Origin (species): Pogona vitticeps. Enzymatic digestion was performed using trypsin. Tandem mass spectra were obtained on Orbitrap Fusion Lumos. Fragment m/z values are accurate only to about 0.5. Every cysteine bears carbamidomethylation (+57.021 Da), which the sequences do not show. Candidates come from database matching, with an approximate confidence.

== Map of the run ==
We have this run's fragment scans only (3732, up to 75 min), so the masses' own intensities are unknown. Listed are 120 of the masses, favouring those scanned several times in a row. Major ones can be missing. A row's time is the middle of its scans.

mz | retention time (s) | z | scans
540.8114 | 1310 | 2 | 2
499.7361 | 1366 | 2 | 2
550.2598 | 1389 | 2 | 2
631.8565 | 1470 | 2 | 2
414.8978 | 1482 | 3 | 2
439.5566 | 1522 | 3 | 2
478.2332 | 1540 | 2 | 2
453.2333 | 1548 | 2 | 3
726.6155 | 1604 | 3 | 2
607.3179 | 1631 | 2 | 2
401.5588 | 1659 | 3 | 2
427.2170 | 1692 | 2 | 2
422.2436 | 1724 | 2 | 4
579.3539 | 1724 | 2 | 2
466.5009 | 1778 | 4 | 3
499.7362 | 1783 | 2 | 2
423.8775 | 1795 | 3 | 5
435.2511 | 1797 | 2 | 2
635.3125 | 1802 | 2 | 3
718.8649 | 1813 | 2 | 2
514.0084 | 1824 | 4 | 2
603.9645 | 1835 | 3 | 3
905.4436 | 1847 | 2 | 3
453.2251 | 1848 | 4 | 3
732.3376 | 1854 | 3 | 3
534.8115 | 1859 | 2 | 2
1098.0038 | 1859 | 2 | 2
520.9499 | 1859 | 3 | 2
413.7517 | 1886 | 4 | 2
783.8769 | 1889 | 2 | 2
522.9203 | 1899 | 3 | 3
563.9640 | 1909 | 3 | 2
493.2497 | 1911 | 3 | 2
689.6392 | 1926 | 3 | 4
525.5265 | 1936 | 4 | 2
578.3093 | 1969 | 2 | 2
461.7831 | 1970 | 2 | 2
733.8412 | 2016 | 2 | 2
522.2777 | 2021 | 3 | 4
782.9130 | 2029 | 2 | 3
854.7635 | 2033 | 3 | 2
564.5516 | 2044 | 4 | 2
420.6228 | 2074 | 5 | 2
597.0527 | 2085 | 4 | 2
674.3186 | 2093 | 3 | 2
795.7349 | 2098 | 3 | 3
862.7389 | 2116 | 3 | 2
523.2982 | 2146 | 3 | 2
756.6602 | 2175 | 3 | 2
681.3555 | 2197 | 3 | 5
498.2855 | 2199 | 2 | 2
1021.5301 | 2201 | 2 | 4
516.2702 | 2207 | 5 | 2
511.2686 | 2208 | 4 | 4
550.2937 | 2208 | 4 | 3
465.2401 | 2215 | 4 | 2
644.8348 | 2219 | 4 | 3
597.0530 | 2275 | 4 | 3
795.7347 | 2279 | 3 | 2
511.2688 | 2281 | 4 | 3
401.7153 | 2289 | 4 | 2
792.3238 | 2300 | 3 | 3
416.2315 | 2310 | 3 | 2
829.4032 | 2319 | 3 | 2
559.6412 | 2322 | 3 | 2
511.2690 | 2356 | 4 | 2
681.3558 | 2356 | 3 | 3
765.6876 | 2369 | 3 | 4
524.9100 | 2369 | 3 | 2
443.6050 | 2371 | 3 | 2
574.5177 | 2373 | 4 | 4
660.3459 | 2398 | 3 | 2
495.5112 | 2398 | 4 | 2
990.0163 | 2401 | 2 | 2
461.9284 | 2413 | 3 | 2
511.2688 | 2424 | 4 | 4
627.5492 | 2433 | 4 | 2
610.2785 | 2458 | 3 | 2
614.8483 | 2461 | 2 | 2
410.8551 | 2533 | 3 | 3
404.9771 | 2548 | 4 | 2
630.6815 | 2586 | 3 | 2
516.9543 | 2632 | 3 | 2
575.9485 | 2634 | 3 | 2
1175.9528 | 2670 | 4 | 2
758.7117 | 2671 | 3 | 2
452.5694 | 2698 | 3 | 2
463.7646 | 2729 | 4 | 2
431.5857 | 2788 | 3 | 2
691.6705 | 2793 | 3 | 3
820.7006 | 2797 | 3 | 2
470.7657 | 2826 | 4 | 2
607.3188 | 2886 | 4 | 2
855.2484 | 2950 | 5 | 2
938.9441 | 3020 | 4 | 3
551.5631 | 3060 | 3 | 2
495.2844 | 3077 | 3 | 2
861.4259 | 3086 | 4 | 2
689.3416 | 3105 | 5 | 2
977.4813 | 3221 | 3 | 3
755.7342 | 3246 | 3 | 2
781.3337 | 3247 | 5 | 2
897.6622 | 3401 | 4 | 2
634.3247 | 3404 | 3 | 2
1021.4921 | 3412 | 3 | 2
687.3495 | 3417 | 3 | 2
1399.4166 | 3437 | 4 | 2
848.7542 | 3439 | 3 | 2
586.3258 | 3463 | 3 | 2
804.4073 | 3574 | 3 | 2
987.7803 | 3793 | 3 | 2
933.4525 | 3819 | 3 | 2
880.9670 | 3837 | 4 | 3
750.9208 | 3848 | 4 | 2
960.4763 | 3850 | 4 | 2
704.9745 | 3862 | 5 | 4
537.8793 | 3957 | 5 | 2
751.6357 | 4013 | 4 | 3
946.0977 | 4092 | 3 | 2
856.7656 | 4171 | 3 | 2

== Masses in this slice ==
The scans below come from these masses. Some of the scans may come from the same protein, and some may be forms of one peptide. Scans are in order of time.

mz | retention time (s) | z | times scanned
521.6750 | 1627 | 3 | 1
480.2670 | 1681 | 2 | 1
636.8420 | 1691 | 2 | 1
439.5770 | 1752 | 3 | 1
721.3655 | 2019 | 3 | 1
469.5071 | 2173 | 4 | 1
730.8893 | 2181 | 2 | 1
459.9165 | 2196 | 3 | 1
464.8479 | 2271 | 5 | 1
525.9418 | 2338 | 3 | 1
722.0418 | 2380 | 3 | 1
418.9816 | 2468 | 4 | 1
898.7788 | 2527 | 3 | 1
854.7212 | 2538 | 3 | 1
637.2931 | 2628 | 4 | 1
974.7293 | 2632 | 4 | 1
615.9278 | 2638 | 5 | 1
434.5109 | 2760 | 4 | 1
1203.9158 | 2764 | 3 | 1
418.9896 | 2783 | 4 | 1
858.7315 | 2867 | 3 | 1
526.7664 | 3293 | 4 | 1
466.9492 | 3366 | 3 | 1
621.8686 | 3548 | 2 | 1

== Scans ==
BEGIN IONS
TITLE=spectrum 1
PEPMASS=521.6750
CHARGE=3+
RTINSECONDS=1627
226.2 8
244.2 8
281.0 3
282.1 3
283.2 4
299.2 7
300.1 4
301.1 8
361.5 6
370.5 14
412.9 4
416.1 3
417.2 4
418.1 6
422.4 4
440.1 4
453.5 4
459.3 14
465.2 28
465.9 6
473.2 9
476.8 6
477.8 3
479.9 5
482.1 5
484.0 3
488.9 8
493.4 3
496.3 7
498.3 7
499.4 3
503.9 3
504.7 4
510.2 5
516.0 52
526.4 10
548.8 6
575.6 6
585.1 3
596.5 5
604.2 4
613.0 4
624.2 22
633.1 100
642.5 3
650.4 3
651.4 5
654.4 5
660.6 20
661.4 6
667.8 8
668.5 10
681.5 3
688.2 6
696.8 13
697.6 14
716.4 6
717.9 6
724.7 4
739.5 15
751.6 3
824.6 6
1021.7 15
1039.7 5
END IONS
Putative peptide: AVKPKTAKPKAAKPK
Probability: 99%
Runners-up: -
Protein: Histone H1.4 (H1-4, A0A6J0T843)
Annotated peaks: 633.1 (y12(2+)), 516.0 (p-18(3+)), 465.2 (y13(3+)), 624.2 (y12-18(2+)), 660.6 (b13(2+)), 739.5 (y7), 1021.7 (y10-18 or a10), 459.3 (y13-18(3+) or y13-17(3+)), 370.5 (y7(2+)), 696.8 (y13(2+)), 473.2 (b14(3+)), 244.2 (y2), 226.2 (y2-18), 299.2 (b3), 824.6 (b8), 1039.7 (y10), 596.5 (b12(2+)), 412.9 (b8(2+)), 642.5 (y6)

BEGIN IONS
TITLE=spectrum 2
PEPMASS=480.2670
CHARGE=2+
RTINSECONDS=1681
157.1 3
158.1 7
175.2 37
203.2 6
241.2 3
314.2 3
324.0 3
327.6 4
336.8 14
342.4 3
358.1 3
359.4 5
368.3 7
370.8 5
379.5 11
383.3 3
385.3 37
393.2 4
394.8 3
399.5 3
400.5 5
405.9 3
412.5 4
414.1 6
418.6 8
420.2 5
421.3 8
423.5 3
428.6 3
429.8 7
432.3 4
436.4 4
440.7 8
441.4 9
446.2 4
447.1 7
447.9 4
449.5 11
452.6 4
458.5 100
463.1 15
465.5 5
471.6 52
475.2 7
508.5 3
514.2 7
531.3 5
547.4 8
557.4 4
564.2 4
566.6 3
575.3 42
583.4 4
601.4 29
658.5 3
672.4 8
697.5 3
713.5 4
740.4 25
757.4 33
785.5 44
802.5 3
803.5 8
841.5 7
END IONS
Putative peptide: TTRSEPIR
Probability: 99%
Runners-up: -
Protein: Microtubule-associated protein (MAP2, A0A6J0SJ26)
Annotated peaks: 471.6 (p-18(2+)), 785.5 (b7), 575.3 (b5), 385.3 (y3), 175.2 (y1 or a2), 757.4 (y6), 601.4 (y5), 740.4 (y6-17), 336.8 (b6(2+)), 379.5 (y6(2+)), 547.4 (a5), 672.4 (b6), 841.5 (y7-17), 368.3 (y3-17), 203.2 (b2), 359.4 (b3), 446.2 (b4), 557.4 (b5-18), 583.4 (y5-18), 157.1 (y1-18)

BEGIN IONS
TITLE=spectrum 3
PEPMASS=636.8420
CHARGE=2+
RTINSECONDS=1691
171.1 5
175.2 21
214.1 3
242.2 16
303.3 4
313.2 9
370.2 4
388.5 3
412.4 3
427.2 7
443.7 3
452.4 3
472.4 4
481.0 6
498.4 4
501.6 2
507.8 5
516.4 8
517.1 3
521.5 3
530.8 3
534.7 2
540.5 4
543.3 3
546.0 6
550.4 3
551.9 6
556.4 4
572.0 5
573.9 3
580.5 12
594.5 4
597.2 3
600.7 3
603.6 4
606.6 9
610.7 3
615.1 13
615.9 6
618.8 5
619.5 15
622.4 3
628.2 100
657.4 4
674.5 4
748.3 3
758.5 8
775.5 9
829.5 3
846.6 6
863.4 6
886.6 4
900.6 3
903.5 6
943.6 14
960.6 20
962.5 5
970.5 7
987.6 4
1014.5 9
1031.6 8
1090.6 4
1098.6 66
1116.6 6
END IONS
Putative peptide: (+42.01)-AGAAGGATGSARKR
Probability: 99%
Runners-up: -
Protein: RNA helicase (EIF4A3, A0A6J0TWI2)
Annotated peaks: 628.2 (p-18(2+)), 1098.6 (b13), 175.2 (y1), 960.6 (y10), 242.2 (b3), 943.6 (y10-17), 580.5 (y13(2+)), 1014.5 (y11-17), 313.2 (b4), 775.5 (y7), 1031.6 (y11), 516.4 (y11(2+)), 758.5 (y7-17), 970.5 (b12), 427.2 (b6), 846.6 (y8), 551.9 (y12(2+)), 903.5 (y9), 171.1 (b2), 886.6 (y9-17), 674.5 (y6), 498.4 (b7), 657.4 (y6-17), 370.2 (b5), 303.3 (y2), 829.5 (y8-17), 452.4 (y9(2+)), 214.1 (a3)

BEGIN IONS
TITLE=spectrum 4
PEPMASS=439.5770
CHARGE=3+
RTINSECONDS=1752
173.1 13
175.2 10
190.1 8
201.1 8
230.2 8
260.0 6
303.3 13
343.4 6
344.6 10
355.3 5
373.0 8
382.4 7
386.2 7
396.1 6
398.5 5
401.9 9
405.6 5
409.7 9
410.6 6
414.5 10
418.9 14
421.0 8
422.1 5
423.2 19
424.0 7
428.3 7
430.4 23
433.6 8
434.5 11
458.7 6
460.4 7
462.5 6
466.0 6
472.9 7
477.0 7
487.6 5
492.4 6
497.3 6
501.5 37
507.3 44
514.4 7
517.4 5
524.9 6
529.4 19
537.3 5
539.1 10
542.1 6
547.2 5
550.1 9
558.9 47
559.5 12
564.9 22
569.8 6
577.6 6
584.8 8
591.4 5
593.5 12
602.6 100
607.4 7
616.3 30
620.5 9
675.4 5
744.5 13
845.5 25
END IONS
Putative peptide: LSDGVTKSPEKR
Probability: 99%
Runners-up: -
Protein: Microtubule-associated protein (MAP2, A0A6J0SJ26)
Annotated peaks: 602.6 (y11(2+)), 558.9 (y10(2+)), 501.5 (y9(2+)), 616.3 (y5), 845.5 (y7), 529.4 (y4), 423.2 (y7(2+)), 303.3 (y2), 173.1 (a2), 744.5 (y6), 593.5 (y11-18(2+)), 434.5 (b9-18(2+)), 175.2 (y1), 433.6 (p-18(3+)), 373.0 (y6(2+) or y10(3+)), 201.1 (b2), 472.9 (y8(2+)), 355.3 (b4-18)

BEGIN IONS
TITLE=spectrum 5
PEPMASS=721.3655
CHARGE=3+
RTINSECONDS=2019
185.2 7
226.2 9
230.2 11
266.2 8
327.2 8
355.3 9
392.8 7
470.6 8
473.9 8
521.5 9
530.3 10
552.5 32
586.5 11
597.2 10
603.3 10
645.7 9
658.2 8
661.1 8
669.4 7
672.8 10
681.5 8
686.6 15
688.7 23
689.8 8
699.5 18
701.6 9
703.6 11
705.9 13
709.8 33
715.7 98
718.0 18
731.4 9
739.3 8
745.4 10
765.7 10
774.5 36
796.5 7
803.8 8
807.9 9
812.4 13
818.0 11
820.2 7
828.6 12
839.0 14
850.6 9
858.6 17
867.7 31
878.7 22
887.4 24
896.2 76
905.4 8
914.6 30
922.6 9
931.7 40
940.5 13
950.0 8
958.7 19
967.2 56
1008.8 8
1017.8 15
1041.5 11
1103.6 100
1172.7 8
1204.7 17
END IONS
Putative peptide: QTAAGGETNQTPGAFKQAKEK
Probability: 99%
Runners-up: -
Protein: Microtubule-associated protein (MAP2, A0A6J0SJ26)
Annotated peaks: 1103.6 (y10), 715.7 (p-18(3+)), 896.2 (y17(2+)), 967.2 (y19(2+)), 931.7 (y18(2+)), 774.5 (y14(2+)), 552.5 (y10(2+)), 867.7 (y16(2+)), 878.7 (y7), 699.5 (b8-17), 1204.7 (y11), 1017.8 (y20(2+)), 839.0 (y15(2+)), 812.4 (b9-18), 940.5 (b10-18), 230.2 (b2), 586.5 (y5-17), 1041.5 (b11-18), 603.3 (y5 or y11(2+)), 765.7 (y14-18(2+)), 530.3 (b11(2+)), 355.3 (b4-17), 521.5 (b11-18(2+)), 731.4 (y6), 1008.8 (b20(2+) or y20-18(2+))

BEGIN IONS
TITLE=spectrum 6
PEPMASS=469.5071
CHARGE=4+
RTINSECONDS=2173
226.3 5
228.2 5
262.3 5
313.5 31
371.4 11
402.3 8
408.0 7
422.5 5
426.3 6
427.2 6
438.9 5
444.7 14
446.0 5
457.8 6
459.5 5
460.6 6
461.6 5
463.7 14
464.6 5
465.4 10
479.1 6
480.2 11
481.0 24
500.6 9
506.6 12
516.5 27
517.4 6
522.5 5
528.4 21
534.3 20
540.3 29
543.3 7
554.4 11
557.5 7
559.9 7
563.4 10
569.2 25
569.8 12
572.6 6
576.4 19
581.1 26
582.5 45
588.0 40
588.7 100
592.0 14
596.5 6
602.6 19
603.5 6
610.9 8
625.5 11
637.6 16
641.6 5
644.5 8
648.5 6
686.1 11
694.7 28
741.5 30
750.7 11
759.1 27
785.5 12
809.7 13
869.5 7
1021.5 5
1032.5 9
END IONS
Putative peptide: IGSTENIKYQPKGGQVR
Probability: 99%
Runners-up: -
Protein: Microtubule-associated protein (MAP2, A0A6J0SJ26)
Annotated peaks: 588.0 (y16(3+)), 741.5 (y7), 540.3 (y14(3+)), 694.7 (y12(2+)), 516.5 (y5), 759.1 (y13(2+)), 581.1 (y10(2+)), 637.6 (y11(2+)), 463.7 (y12(3+)), 809.7 (y14(2+)), 506.6 (y13(3+)), 371.4 (y7(2+)), 465.4 (p-18(4+)), 1032.5 (y9), 402.3 (y3), 644.5 (y6), 869.5 (y8), 517.4 (y5 iso1), 422.5 (b8(2+)), 459.5 (y4)

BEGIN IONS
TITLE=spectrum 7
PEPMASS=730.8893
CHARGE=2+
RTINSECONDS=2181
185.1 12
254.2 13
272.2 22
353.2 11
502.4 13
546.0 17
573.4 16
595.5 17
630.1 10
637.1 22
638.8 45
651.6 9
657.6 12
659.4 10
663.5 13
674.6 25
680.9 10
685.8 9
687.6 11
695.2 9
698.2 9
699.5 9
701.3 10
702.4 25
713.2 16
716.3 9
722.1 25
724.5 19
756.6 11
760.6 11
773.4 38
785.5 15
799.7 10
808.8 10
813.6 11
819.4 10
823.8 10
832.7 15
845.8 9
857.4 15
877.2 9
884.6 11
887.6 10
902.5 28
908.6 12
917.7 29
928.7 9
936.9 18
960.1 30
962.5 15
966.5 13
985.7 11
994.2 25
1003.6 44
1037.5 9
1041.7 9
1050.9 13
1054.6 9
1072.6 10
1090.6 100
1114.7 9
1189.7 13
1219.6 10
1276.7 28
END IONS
Putative peptide: LASVSTEAEAAQRK
Probability: 99%
Runners-up: -
Protein: Microtubule-associated protein (MAP2, A0A6J0SJ26)
Annotated peaks: 1090.6 (y10), 638.8 (y12(2+)), 1003.6 (y9), 773.4 (y7), 902.5 (y8), 1276.7 (y12), 702.4 (y6), 722.1 (p-18(2+)), 674.6 (y13(2+)), 272.2 (b3), 595.5 (y11(2+)), 546.0 (y10(2+)), 573.4 (y5), 1189.7 (y11), 254.2 (b3-18), 502.4 (y4 or y9(2+)), 185.1 (b2), 353.2 (b4-18), 1072.6 (y10-18)

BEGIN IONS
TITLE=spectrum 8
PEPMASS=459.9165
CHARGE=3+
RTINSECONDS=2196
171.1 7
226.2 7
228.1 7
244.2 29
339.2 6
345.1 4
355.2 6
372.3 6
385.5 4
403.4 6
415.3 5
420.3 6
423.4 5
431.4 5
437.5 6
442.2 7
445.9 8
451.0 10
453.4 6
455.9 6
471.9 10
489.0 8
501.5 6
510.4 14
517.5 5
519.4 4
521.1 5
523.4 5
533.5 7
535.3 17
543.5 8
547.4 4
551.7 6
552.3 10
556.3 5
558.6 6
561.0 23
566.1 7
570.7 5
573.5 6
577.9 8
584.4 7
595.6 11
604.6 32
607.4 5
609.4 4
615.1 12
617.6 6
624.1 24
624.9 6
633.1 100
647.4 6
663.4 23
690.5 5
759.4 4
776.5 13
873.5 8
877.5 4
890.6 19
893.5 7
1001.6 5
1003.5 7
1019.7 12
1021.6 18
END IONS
Compared with scan 6, the neutral mass is about 497.27 Da lighter. Shifted by that mass, divided by the ion's charge: that scan's y7 to 244.2 (y2 here), y8 to 372.3 (y3 here), y9 to 535.3 (y4 here), y12(2+) to 445.9 (y7(2+) here), y13(2+) to 510.4 (y8(2+) here).
Putative peptide: IGSTENIKYQPK
Probability: 99%
Runners-up: -
Protein: Microtubule-associated protein (MAP2, A0A6J0SJ26)
Annotated peaks: 633.1 (y11(2+)), 604.6 (y10(2+)), 244.2 (y2), 561.0 (y9(2+)), 663.4 (y5), 890.6 (y7), 535.3 (y4), 510.4 (y8(2+)), 776.5 (y6), 1019.7 (y8), 445.9 (y7(2+)), 873.5 (y7-17), 171.1 (b2), 226.2 (y2-18), 355.2 (y3-17), 372.3 (y3), 1001.6 (y8-18)

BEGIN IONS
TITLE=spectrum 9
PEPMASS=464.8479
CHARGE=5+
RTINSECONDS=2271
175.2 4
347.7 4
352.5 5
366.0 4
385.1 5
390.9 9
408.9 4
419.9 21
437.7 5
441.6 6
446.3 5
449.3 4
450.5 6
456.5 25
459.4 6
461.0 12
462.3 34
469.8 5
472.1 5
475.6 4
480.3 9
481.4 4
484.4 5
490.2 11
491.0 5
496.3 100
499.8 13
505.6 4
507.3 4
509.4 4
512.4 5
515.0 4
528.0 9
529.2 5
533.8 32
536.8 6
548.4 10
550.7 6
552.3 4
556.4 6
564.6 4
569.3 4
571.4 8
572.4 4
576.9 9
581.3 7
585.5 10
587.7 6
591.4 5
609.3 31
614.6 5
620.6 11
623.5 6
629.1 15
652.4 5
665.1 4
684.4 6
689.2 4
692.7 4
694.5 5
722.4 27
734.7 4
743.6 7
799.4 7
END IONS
Putative peptide: VDHGAEIITQSPGRSSVASPRR
Probability: 99%
Runners-up: -
Protein: Microtubule-associated protein (MAP2, A0A6J0SJ26)
Annotated peaks: 496.3 (y14(3+)), 462.3 (y13(3+) or b5-18), 533.8 (y15(3+)), 609.3 (b6), 722.4 (b7), 419.9 (y12(3+)), 629.1 (y12(2+)), 585.5 (y11(2+)), 480.3 (b5), 390.9 (y11(3+)), 175.2 (y1)

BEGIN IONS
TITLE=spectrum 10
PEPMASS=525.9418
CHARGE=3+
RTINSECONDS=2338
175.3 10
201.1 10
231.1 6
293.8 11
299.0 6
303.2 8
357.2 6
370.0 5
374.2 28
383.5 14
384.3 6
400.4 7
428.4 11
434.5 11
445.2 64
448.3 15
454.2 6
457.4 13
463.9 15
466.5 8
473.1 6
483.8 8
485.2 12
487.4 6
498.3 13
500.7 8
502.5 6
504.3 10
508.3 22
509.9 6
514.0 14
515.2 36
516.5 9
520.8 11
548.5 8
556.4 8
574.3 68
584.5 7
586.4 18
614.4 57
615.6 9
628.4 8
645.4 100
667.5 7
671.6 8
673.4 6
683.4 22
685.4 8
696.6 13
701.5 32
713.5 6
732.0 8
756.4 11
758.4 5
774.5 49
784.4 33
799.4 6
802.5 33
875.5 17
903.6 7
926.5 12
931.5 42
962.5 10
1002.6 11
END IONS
Putative peptide: SRLASVSTEAEAAQR
Probability: 99%
Runners-up: -
Protein: Microtubule-associated protein (MAP2, A0A6J0SJ26)
Annotated peaks: 645.4 (y6), 574.3 (y5), 445.2 (y4), 614.4 (b6), 774.5 (y7), 931.5 (b9), 515.2 (b5), 784.4 (b8-18), 802.5 (b8), 701.5 (b14(2+) or b7), 374.2 (y3), 683.4 (b7-18), 586.4 (a6), 875.5 (y8), 498.3 (b5-17), 457.4 (b9-18(2+)), 1002.6 (b10), 428.4 (b4), 756.4 (y7-18), 962.5 (y9), 175.3 (y1), 615.6 (b6 iso1), 303.2 (y2), 556.4 (y5-18), 466.5 (b9(2+))

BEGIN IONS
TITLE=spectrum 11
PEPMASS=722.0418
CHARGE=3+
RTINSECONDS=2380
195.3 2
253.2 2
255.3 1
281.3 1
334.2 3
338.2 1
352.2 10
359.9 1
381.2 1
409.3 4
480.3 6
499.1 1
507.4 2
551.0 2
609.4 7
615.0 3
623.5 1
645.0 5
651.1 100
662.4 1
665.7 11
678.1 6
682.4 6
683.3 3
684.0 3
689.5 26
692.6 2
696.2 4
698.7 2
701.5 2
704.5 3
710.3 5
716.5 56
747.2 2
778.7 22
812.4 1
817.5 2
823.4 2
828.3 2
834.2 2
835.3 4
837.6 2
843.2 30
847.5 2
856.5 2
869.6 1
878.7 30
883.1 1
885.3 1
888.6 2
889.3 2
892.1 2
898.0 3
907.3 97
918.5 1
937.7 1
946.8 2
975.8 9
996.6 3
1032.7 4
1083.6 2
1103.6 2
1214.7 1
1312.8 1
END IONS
Relative to scan 9, the neutral mass is about 156.10 Da lighter. The peaks in common include scan 9's b5 and b6. Shifted by that mass, divided by the ion's charge: scan 9's y11(2+) to 507.4 (y10(2+) here), y12(2+) to 551.0 (y11(2+) here).
Putative peptide: VDHGAEIITQSPGRSSVASPR
Probability: 99%
Runners-up: -
Protein: Microtubule-associated protein (MAP2, A0A6J0SJ26)
Annotated peaks: 651.1 (y19(3+)), 907.3 (y18(2+)), 716.5 (p-18(3+)), 878.7 (y17(2+)), 843.2 (y16(2+)), 689.5 (y20(3+)), 778.7 (y15(2+)), 665.7 (y13(2+)), 352.2 (b3), 975.8 (y19(2+)), 609.4 (b6), 480.3 (b5), 409.3 (b4), 996.6 (y10-17), 704.5 (b7-18), 615.0 (y12(2+)), 334.2 (b3-18), 507.4 (y10(2+)), 551.0 (y11(2+))

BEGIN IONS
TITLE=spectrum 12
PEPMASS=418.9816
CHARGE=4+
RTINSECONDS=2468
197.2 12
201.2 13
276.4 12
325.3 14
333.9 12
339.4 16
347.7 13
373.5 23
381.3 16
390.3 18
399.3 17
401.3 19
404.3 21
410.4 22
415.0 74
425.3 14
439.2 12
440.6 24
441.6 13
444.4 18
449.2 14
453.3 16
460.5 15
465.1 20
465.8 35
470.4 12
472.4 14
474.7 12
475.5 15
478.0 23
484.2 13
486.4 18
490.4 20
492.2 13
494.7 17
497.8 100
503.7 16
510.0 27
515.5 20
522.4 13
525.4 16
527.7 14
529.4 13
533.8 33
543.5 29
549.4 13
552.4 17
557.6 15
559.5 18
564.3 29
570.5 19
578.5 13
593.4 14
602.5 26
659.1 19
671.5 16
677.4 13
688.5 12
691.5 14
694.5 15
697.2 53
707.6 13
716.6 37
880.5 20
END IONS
Putative peptide: KIDLSHVTSKCGSLK
Probability: 99%
Runners-up: -
Protein: Microtubule-associated protein (MAP2, A0A6J0SJ26)
Annotated peaks: 716.6 (y13(2+)), 564.3 (y5), 602.5 (y11(2+)), 404.3 (y4), 880.5 (y8), 490.4 (y9(2+)), 659.1 (y12(2+)), 390.3 (y7(2+)), 453.3 (b4-17), 694.5 (b6), 707.6 (b13(2+) or y13-18(2+)), 677.4 (b6-17), 470.4 (b4)

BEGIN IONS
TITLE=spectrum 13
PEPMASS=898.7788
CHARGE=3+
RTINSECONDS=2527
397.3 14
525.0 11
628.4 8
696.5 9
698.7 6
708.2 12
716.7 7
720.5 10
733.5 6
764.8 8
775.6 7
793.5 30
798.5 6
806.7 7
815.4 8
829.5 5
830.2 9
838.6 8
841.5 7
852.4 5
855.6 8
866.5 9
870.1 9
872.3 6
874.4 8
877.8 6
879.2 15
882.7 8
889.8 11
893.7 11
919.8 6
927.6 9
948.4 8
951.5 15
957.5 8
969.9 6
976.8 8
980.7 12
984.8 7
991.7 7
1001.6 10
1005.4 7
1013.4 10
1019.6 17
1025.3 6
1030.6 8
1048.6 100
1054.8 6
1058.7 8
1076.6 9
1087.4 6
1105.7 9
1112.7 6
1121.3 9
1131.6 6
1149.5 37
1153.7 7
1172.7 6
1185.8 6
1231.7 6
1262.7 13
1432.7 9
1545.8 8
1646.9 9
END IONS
Putative peptide: TGKSGTSTPTTPGSTAITPGTPPSYSSR
Probability: 90%
Runners-up: -
Protein: Microtubule-associated protein (MAP2, A0A6J0SJ26)
Annotated peaks: 1048.6 (y10), 1149.5 (y11), 793.5 (y7), 1019.6 (b11), 951.5 (y9), 397.3 (y7(2+)), 1262.7 (y12), 525.0 (y10(2+)), 720.5 (b8), 1001.6 (b11-18), 1646.9 (b18), 696.5 (y6), 1432.7 (b16), 1545.8 (b17), 1030.6 (y10-18), 838.6 (y17(2+)), 1131.6 (y11-18), 829.5 (y17-18(2+))

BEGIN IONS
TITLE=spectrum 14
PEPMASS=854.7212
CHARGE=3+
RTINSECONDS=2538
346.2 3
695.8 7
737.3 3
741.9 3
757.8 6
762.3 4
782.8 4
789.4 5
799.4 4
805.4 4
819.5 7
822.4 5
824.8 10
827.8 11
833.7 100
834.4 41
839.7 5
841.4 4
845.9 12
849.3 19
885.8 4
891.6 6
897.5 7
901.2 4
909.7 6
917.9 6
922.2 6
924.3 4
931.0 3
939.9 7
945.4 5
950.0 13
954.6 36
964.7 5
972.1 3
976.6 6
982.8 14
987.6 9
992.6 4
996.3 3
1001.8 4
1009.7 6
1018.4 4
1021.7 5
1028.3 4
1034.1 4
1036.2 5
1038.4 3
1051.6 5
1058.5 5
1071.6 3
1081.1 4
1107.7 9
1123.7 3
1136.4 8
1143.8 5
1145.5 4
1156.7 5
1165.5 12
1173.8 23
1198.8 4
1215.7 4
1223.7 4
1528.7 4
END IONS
Putative peptide: GM(+15.99)SADRERDENSFSLNSTTSSVR
Probability: 90%
Runners-up: -
Protein: Microtubule-associated protein (MAP2, A0A6J0SJ26)
Annotated peaks: 834.4 (y8-17), 822.4 (y15(2+)), 1051.6 (y10), 1198.8 (y11), 1528.7 (y14), 737.3 (y7)

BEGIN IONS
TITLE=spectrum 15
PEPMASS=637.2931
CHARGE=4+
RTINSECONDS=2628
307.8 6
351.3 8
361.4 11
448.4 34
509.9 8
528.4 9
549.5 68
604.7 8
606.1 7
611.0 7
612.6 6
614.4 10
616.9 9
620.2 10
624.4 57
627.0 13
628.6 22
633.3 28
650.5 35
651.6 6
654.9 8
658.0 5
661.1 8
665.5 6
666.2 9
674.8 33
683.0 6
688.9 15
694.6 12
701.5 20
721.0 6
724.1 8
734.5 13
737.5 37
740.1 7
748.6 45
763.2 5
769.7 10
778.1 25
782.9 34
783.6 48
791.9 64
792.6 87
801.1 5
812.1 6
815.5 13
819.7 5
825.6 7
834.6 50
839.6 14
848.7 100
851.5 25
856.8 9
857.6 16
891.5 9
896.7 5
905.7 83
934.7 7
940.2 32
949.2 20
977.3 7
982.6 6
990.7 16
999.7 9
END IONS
Putative peptide: GMSADRERDENSFSLNSTTSSVR
Probability: 99%
Runners-up: -
Protein: Microtubule-associated protein (MAP2, A0A6J0SJ26)
Annotated peaks: 848.7 (b15(2+)), 905.7 (b16(2+)), 549.5 (y5), 791.9 (b14(2+)), 748.6 (b13(2+)), 737.5 (y7), 650.5 (y6), 448.4 (y4), 674.8 (b12(2+)), 940.2 (b17-18(2+)), 851.5 (y8), 949.2 (b17(2+)), 990.7 (b18-18(2+)), 839.6 (b15-18(2+)), 361.4 (y3), 999.7 (b18(2+)), 891.5 (y16-18(2+)), 509.9 (b9(2+)), 651.6 (y6 iso1), 896.7 (b16-18(2+))

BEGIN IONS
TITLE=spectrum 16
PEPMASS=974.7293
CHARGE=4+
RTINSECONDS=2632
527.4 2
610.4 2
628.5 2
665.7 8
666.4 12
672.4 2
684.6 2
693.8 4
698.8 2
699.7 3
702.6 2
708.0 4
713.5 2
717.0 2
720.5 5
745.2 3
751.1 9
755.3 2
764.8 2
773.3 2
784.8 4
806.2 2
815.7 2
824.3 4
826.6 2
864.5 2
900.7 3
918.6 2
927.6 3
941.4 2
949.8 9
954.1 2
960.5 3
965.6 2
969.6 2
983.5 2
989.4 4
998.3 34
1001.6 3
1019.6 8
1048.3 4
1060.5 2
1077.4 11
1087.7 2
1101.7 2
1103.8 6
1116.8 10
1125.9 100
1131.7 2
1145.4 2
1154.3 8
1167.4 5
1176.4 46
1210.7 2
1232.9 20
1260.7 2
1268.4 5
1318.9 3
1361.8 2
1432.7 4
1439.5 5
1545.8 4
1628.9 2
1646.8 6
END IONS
Relative to scan 13, the neutral mass is about 1201.57 Da heavier. The peaks in common include that scan's b8, b11, b16, b17 and b18. Shifted by that mass, divided by the ion's charge: scan 13's y7(2+) to 998.3 (y19(2+) here), y10(2+) to 1125.9 (y22(2+) here), y17(2+) to 1439.5 (y29(2+) here).
Putative peptide: TGKSGTSTPTTPGSTAITPGTPPSYSSRTPGTPGTPSYSR
Probability: 90%
Runners-up: -
Protein: Microtubule-associated protein (MAP2, A0A6J0SJ26)
Annotated peaks: 1125.9 (y22(2+)), 1176.4 (y23(2+)), 998.3 (y19(2+)), 1232.9 (y24(2+)), 1077.4 (y21(2+)), 751.1 (y22(3+)), 949.8 (y18(2+)), 1019.6 (b11), 1646.8 (b18), 1268.4 (y25(2+)), 720.5 (b8), 1439.5 (y29(2+)), 1545.8 (b17), 1432.7 (b16), 1318.9 (y26(2+)), 1001.6 (b11-18), 927.6 (y28(3+)), 965.6 (y9), 1628.9 (b18-18), 717.0 (b16(2+)), 918.6 (b10), 1361.8 (b15)

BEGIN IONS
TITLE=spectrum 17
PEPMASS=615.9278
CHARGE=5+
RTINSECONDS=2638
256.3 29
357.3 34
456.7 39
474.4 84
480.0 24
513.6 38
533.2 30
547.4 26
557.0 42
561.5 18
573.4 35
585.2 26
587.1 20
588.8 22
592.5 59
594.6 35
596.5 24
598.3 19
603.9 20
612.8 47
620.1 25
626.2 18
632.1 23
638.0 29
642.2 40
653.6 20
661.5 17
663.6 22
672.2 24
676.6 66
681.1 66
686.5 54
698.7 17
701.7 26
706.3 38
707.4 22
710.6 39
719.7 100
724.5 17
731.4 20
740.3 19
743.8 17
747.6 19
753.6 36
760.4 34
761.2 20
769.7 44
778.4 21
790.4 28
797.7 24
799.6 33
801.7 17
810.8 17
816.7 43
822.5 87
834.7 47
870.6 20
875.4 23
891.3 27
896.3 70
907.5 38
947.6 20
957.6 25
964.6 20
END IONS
Putative peptide: TPGTPGTPSYSRTPHTPGTPKSAILVPTEK
Probability: 99%
Runners-up: -
Protein: Microtubule-associated protein (MAP2, A0A6J0SJ26)
Annotated peaks: 719.7 (y14(2+)), 822.5 (y23(3+)), 474.4 (y4), 686.5 (y6), 612.8 (p-18(5+)), 769.7 (b15(2+)), 907.5 (y26(3+)), 573.4 (y5), 357.3 (b4), 799.6 (y7), 256.3 (b3), 957.6 (y9), 778.4 (b9-18), 947.6 (b19(2+)), 870.6 (y8)

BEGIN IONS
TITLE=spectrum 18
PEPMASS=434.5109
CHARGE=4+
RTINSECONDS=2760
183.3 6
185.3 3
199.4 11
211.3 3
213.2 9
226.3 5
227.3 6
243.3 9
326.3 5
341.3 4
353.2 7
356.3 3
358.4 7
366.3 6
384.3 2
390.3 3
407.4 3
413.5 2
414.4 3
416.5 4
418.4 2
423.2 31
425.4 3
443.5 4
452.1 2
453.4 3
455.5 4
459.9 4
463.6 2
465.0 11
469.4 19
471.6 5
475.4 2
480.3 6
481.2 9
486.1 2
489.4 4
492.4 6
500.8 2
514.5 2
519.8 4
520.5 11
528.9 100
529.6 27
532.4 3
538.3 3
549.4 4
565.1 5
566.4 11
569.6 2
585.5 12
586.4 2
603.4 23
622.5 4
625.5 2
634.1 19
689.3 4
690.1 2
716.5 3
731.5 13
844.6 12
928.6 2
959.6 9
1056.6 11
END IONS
Putative peptide: LINQPLPDLKNVRSK
Probability: 99%
Runners-up: -
Protein: Microtubule-associated protein (MAP2, A0A6J0SJ26)
Annotated peaks: 528.9 (y9(2+)), 423.2 (y7(2+) or y11(3+)), 603.4 (y5), 469.4 (b4), 634.1 (y11(2+)), 731.5 (y6), 844.6 (y7), 585.5 (y10(2+)), 1056.6 (y9), 199.4 (a2), 566.4 (b5), 959.6 (y8), 480.3 (y8(2+)), 227.3 (b2), 489.4 (y4), 549.4 (b5-17), 341.3 (b3), 390.3 (y3)

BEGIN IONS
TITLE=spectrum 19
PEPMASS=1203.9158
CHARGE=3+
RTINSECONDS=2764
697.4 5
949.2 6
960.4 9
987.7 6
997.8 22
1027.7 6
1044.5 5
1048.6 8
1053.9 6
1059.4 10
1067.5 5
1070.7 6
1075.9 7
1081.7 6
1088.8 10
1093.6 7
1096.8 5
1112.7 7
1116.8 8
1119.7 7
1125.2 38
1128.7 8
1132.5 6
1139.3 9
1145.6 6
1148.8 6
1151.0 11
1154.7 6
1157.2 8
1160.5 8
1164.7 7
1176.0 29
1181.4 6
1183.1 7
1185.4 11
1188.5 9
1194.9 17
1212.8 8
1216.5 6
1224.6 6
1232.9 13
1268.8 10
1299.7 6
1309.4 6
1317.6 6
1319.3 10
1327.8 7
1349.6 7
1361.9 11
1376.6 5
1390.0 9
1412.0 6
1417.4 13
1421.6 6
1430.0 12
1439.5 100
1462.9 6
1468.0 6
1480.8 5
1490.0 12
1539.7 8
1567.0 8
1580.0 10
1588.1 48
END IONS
Against scan 16, the neutral mass is about 286.16 Da lighter. Recurring here: scan 16's y23(2+), y24(2+) and y29(2+). Moved by the same mass, divided by the ion's charge: scan 16's y25(2+) to 1125.2 (y22(2+) here).
Putative peptide: SGTSTPTTPGSTAITPGTPPSYSSRTPGTPGTPSYSR
Probability: 90%
Runners-up: -
Protein: Microtubule-associated protein (MAP2, A0A6J0SJ26)
Annotated peaks: 1439.5 (y29(2+)), 1125.2 (y22(2+)), 1176.0 (y23(2+)), 997.8 (y19(2+)), 1232.9 (y24(2+)), 1490.0 (y30(2+)), 1361.9 (y27(2+)), 1048.6 (y20(2+)), 1119.7 (y11), 1376.6 (y13)

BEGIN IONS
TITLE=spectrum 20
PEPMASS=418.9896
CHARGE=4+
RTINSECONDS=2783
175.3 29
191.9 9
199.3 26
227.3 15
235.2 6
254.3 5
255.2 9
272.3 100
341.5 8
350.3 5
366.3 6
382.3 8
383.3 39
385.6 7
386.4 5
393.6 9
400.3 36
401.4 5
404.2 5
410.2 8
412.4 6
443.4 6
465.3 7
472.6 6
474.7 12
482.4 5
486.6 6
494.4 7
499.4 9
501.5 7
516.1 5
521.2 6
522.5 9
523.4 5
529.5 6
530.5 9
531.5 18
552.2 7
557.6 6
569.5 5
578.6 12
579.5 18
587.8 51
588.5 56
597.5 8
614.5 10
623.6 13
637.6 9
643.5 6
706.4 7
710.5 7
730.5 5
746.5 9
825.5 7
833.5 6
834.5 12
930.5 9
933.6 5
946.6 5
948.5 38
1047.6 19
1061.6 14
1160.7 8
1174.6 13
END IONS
Putative peptide: ILNKKIDFSDVQPR
Probability: 99%
Runners-up: -
Protein: Microtubule-associated protein (MAP2, A0A6J0SJ26)
Annotated peaks: 272.3 (y2), 587.8 (b10(2+)), 383.3 (y3-17), 400.3 (y3), 175.3 (y1), 199.3 (a2), 579.5 (b5-18 or b10-17(2+)), 227.3 (b2), 1174.6 (b10), 614.5 (y5), 499.4 (y4), 255.2 (y2-17), 637.6 (b11(2+)), 341.5 (b3), 382.3 (y3-18), 825.5 (b7), 710.5 (b6), 235.2 (b4(2+)), 401.4 (y3 iso1), 569.5 (a5), 254.3 (y2-18)

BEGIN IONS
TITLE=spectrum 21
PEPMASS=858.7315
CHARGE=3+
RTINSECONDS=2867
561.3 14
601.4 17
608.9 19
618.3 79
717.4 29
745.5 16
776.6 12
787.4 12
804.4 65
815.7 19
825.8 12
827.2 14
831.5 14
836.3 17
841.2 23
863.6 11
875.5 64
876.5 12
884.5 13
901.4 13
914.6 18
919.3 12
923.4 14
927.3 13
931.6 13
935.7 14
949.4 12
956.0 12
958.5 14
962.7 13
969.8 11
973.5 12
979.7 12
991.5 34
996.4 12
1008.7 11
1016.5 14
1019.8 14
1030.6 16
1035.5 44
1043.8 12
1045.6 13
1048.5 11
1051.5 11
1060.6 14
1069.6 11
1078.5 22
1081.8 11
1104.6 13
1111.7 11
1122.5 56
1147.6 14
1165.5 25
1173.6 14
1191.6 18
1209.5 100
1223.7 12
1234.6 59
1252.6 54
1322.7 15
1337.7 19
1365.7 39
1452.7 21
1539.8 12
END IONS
Putative peptide: SVTSRLTMDSSSISSCASVGEEQR
Probability: 99%
Runners-up: -
Protein: Cdc42 effector protein 4 (CDC42EP4, A0A6J0UNX5)
Annotated peaks: 1209.5 (y11), 618.3 (y5), 804.4 (y7), 875.5 (y8), 1234.6 (b12-18), 1122.5 (y10), 1252.6 (b12), 1035.5 (y9), 1365.7 (b13), 991.5 (b9), 717.4 (y6 or a7), 1165.5 (b11), 1078.5 (b10), 1452.7 (b14), 1191.6 (b23-18(2+) or y11-18), 745.5 (b7), 1322.7 (y12), 1147.6 (b11-18), 561.3 (y4), 1539.8 (b15), 787.4 (y7-17), 973.5 (b9-18)

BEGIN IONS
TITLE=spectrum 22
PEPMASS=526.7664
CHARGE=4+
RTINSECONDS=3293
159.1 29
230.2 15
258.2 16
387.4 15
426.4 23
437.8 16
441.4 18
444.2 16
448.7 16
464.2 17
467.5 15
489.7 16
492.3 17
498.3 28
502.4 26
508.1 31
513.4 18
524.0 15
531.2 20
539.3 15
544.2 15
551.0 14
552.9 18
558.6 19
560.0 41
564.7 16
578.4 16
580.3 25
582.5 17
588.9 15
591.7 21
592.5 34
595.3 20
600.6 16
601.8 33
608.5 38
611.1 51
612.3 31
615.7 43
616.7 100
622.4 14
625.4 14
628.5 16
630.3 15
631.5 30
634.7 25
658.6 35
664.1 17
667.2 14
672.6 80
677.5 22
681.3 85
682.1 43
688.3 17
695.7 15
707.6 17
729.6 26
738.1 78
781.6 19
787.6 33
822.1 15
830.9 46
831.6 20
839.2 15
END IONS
Putative peptide: WAWSVIENDEDKSQKLR
Probability: 99%
Runners-up: -
Protein: Secernin-1 (SCRN1, A0A6J0SI37)
Annotated peaks: 616.7 (y10(2+) or y15(3+)), 681.3 (y11(2+)), 738.1 (y12(2+)), 830.9 (y14(2+)), 615.7 (b10(2+)), 560.0 (y9(2+)), 787.6 (y13(2+)), 612.3 (b5-18), 631.5 (y5), 159.1 (W immonium), 502.4 (y8(2+)), 531.2 (b4), 444.2 (b3), 258.2 (b2), 630.3 (b5), 230.2 (a2), 544.2 (y4)

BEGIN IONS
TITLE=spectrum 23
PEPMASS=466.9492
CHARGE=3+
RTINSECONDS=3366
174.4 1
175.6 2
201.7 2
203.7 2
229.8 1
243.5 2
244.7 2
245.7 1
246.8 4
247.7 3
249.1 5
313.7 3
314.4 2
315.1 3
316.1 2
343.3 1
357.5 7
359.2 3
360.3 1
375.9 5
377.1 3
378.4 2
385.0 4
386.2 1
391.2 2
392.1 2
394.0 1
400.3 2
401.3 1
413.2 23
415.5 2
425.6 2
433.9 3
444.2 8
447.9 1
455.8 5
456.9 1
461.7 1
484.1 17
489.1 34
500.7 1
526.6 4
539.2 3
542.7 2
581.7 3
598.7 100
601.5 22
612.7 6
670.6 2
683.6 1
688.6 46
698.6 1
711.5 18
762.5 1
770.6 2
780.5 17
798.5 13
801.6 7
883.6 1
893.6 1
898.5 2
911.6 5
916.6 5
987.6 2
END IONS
Putative peptide: RGVVADLSLIEVK
Probability: 99%
Runners-up: -
Protein: Microtubule-associated protein (MAP2, A0A6J0SJ26)
Annotated peaks: 688.6 (y6), 601.5 (y5), 711.5 (b7), 780.5 (b8-18), 798.5 (b8), 801.6 (y7), 916.6 (y8), 911.6 (b9), 987.6 (y9)

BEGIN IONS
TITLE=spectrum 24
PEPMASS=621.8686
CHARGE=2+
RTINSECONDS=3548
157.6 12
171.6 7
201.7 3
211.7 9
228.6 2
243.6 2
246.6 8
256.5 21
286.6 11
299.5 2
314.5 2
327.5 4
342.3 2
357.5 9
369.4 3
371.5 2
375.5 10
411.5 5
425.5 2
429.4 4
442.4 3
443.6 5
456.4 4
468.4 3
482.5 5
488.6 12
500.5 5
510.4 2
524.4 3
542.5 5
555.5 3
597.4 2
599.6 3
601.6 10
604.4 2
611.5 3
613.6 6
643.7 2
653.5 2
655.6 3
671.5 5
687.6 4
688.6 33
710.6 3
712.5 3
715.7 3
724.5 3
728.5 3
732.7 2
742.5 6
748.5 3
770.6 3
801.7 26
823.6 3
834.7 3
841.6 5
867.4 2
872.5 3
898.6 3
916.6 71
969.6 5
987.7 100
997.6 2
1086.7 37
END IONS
Against scan 23, the neutral mass is about 156.10 Da lighter. Shared peaks include scan 23's y5, y6, y7, y8 and y9. Shifted by that mass: that scan's b7 to 555.5 (b6 here).
Putative peptide: GVVADLSLIEVK
Probability: 99%
Runners-up: -
Protein: Microtubule-associated protein (MAP2, A0A6J0SJ26)
Annotated peaks: 987.7 (y9), 916.6 (y8), 1086.7 (y10), 688.6 (y6), 801.7 (y7), 256.5 (b3), 488.6 (y4), 157.6 (b2), 601.6 (y5), 375.5 (y3), 357.5 (y3-18), 671.5 (y6-17), 327.5 (b4), 898.6 (y8-18), 555.5 (b6), 442.4 (b5), 997.6 (b10), 299.5 (a4)

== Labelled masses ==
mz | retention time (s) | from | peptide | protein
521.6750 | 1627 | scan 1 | AVKPKTAKPKAAKPK | H1-4
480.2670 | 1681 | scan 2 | TTRSEPIR | MAP2
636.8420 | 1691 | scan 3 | (+42.01)-AGAAGGATGSARKR | EIF4A3
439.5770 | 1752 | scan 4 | LSDGVTKSPEKR | MAP2
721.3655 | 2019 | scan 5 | QTAAGGETNQTPGAFKQAKEK | MAP2
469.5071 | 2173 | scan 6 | IGSTENIKYQPKGGQVR | MAP2
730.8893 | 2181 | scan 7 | LASVSTEAEAAQRK | MAP2
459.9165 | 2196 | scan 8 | IGSTENIKYQPK | MAP2
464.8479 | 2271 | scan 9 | VDHGAEIITQSPGRSSVASPRR | MAP2
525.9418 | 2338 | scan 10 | SRLASVSTEAEAAQR | MAP2
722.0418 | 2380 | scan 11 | VDHGAEIITQSPGRSSVASPR | MAP2
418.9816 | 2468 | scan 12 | KIDLSHVTSKCGSLK | MAP2
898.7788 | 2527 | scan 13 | TGKSGTSTPTTPGSTAITPGTPPSYSSR | MAP2
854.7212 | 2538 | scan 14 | GM(+15.99)SADRERDENSFSLNSTTSSVR | MAP2
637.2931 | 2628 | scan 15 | GMSADRERDENSFSLNSTTSSVR | MAP2
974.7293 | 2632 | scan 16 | TGKSGTSTPTTPGSTAITPGTPPSYSSRTPGTPGTPSYSR | MAP2
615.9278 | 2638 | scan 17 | TPGTPGTPSYSRTPHTPGTPKSAILVPTEK | MAP2
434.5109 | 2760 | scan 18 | LINQPLPDLKNVRSK | MAP2
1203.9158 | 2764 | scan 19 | SGTSTPTTPGSTAITPGTPPSYSSRTPGTPGTPSYSR | MAP2
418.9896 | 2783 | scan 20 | ILNKKIDFSDVQPR | MAP2
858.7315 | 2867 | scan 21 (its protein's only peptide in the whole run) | SVTSRLTMDSSSISSCASVGEEQR | CDC42EP4 (rests on one peptide)
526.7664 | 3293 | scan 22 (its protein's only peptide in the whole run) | WAWSVIENDEDKSQKLR | SCRN1 (rests on one peptide)
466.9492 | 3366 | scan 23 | RGVVADLSLIEVK | MAP2
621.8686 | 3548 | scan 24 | GVVADLSLIEVK | MAP2

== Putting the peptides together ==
- Scans 2, 4, 5, 6, 7, 8, 9, 10, 11, 12, 13, 14, 15, 16, 17, 18, 19, 20, 23 and 24: 19 peptides of Microtubule-associated protein (MAP2, A0A6J0SJ26). These scans cover residues 878-893, 963-975, 1628-1660, 1675-1697, 1699-1706, 1709-1766, 1786-1831, 1853-1867 and 1927-1948 of its 1982 residues.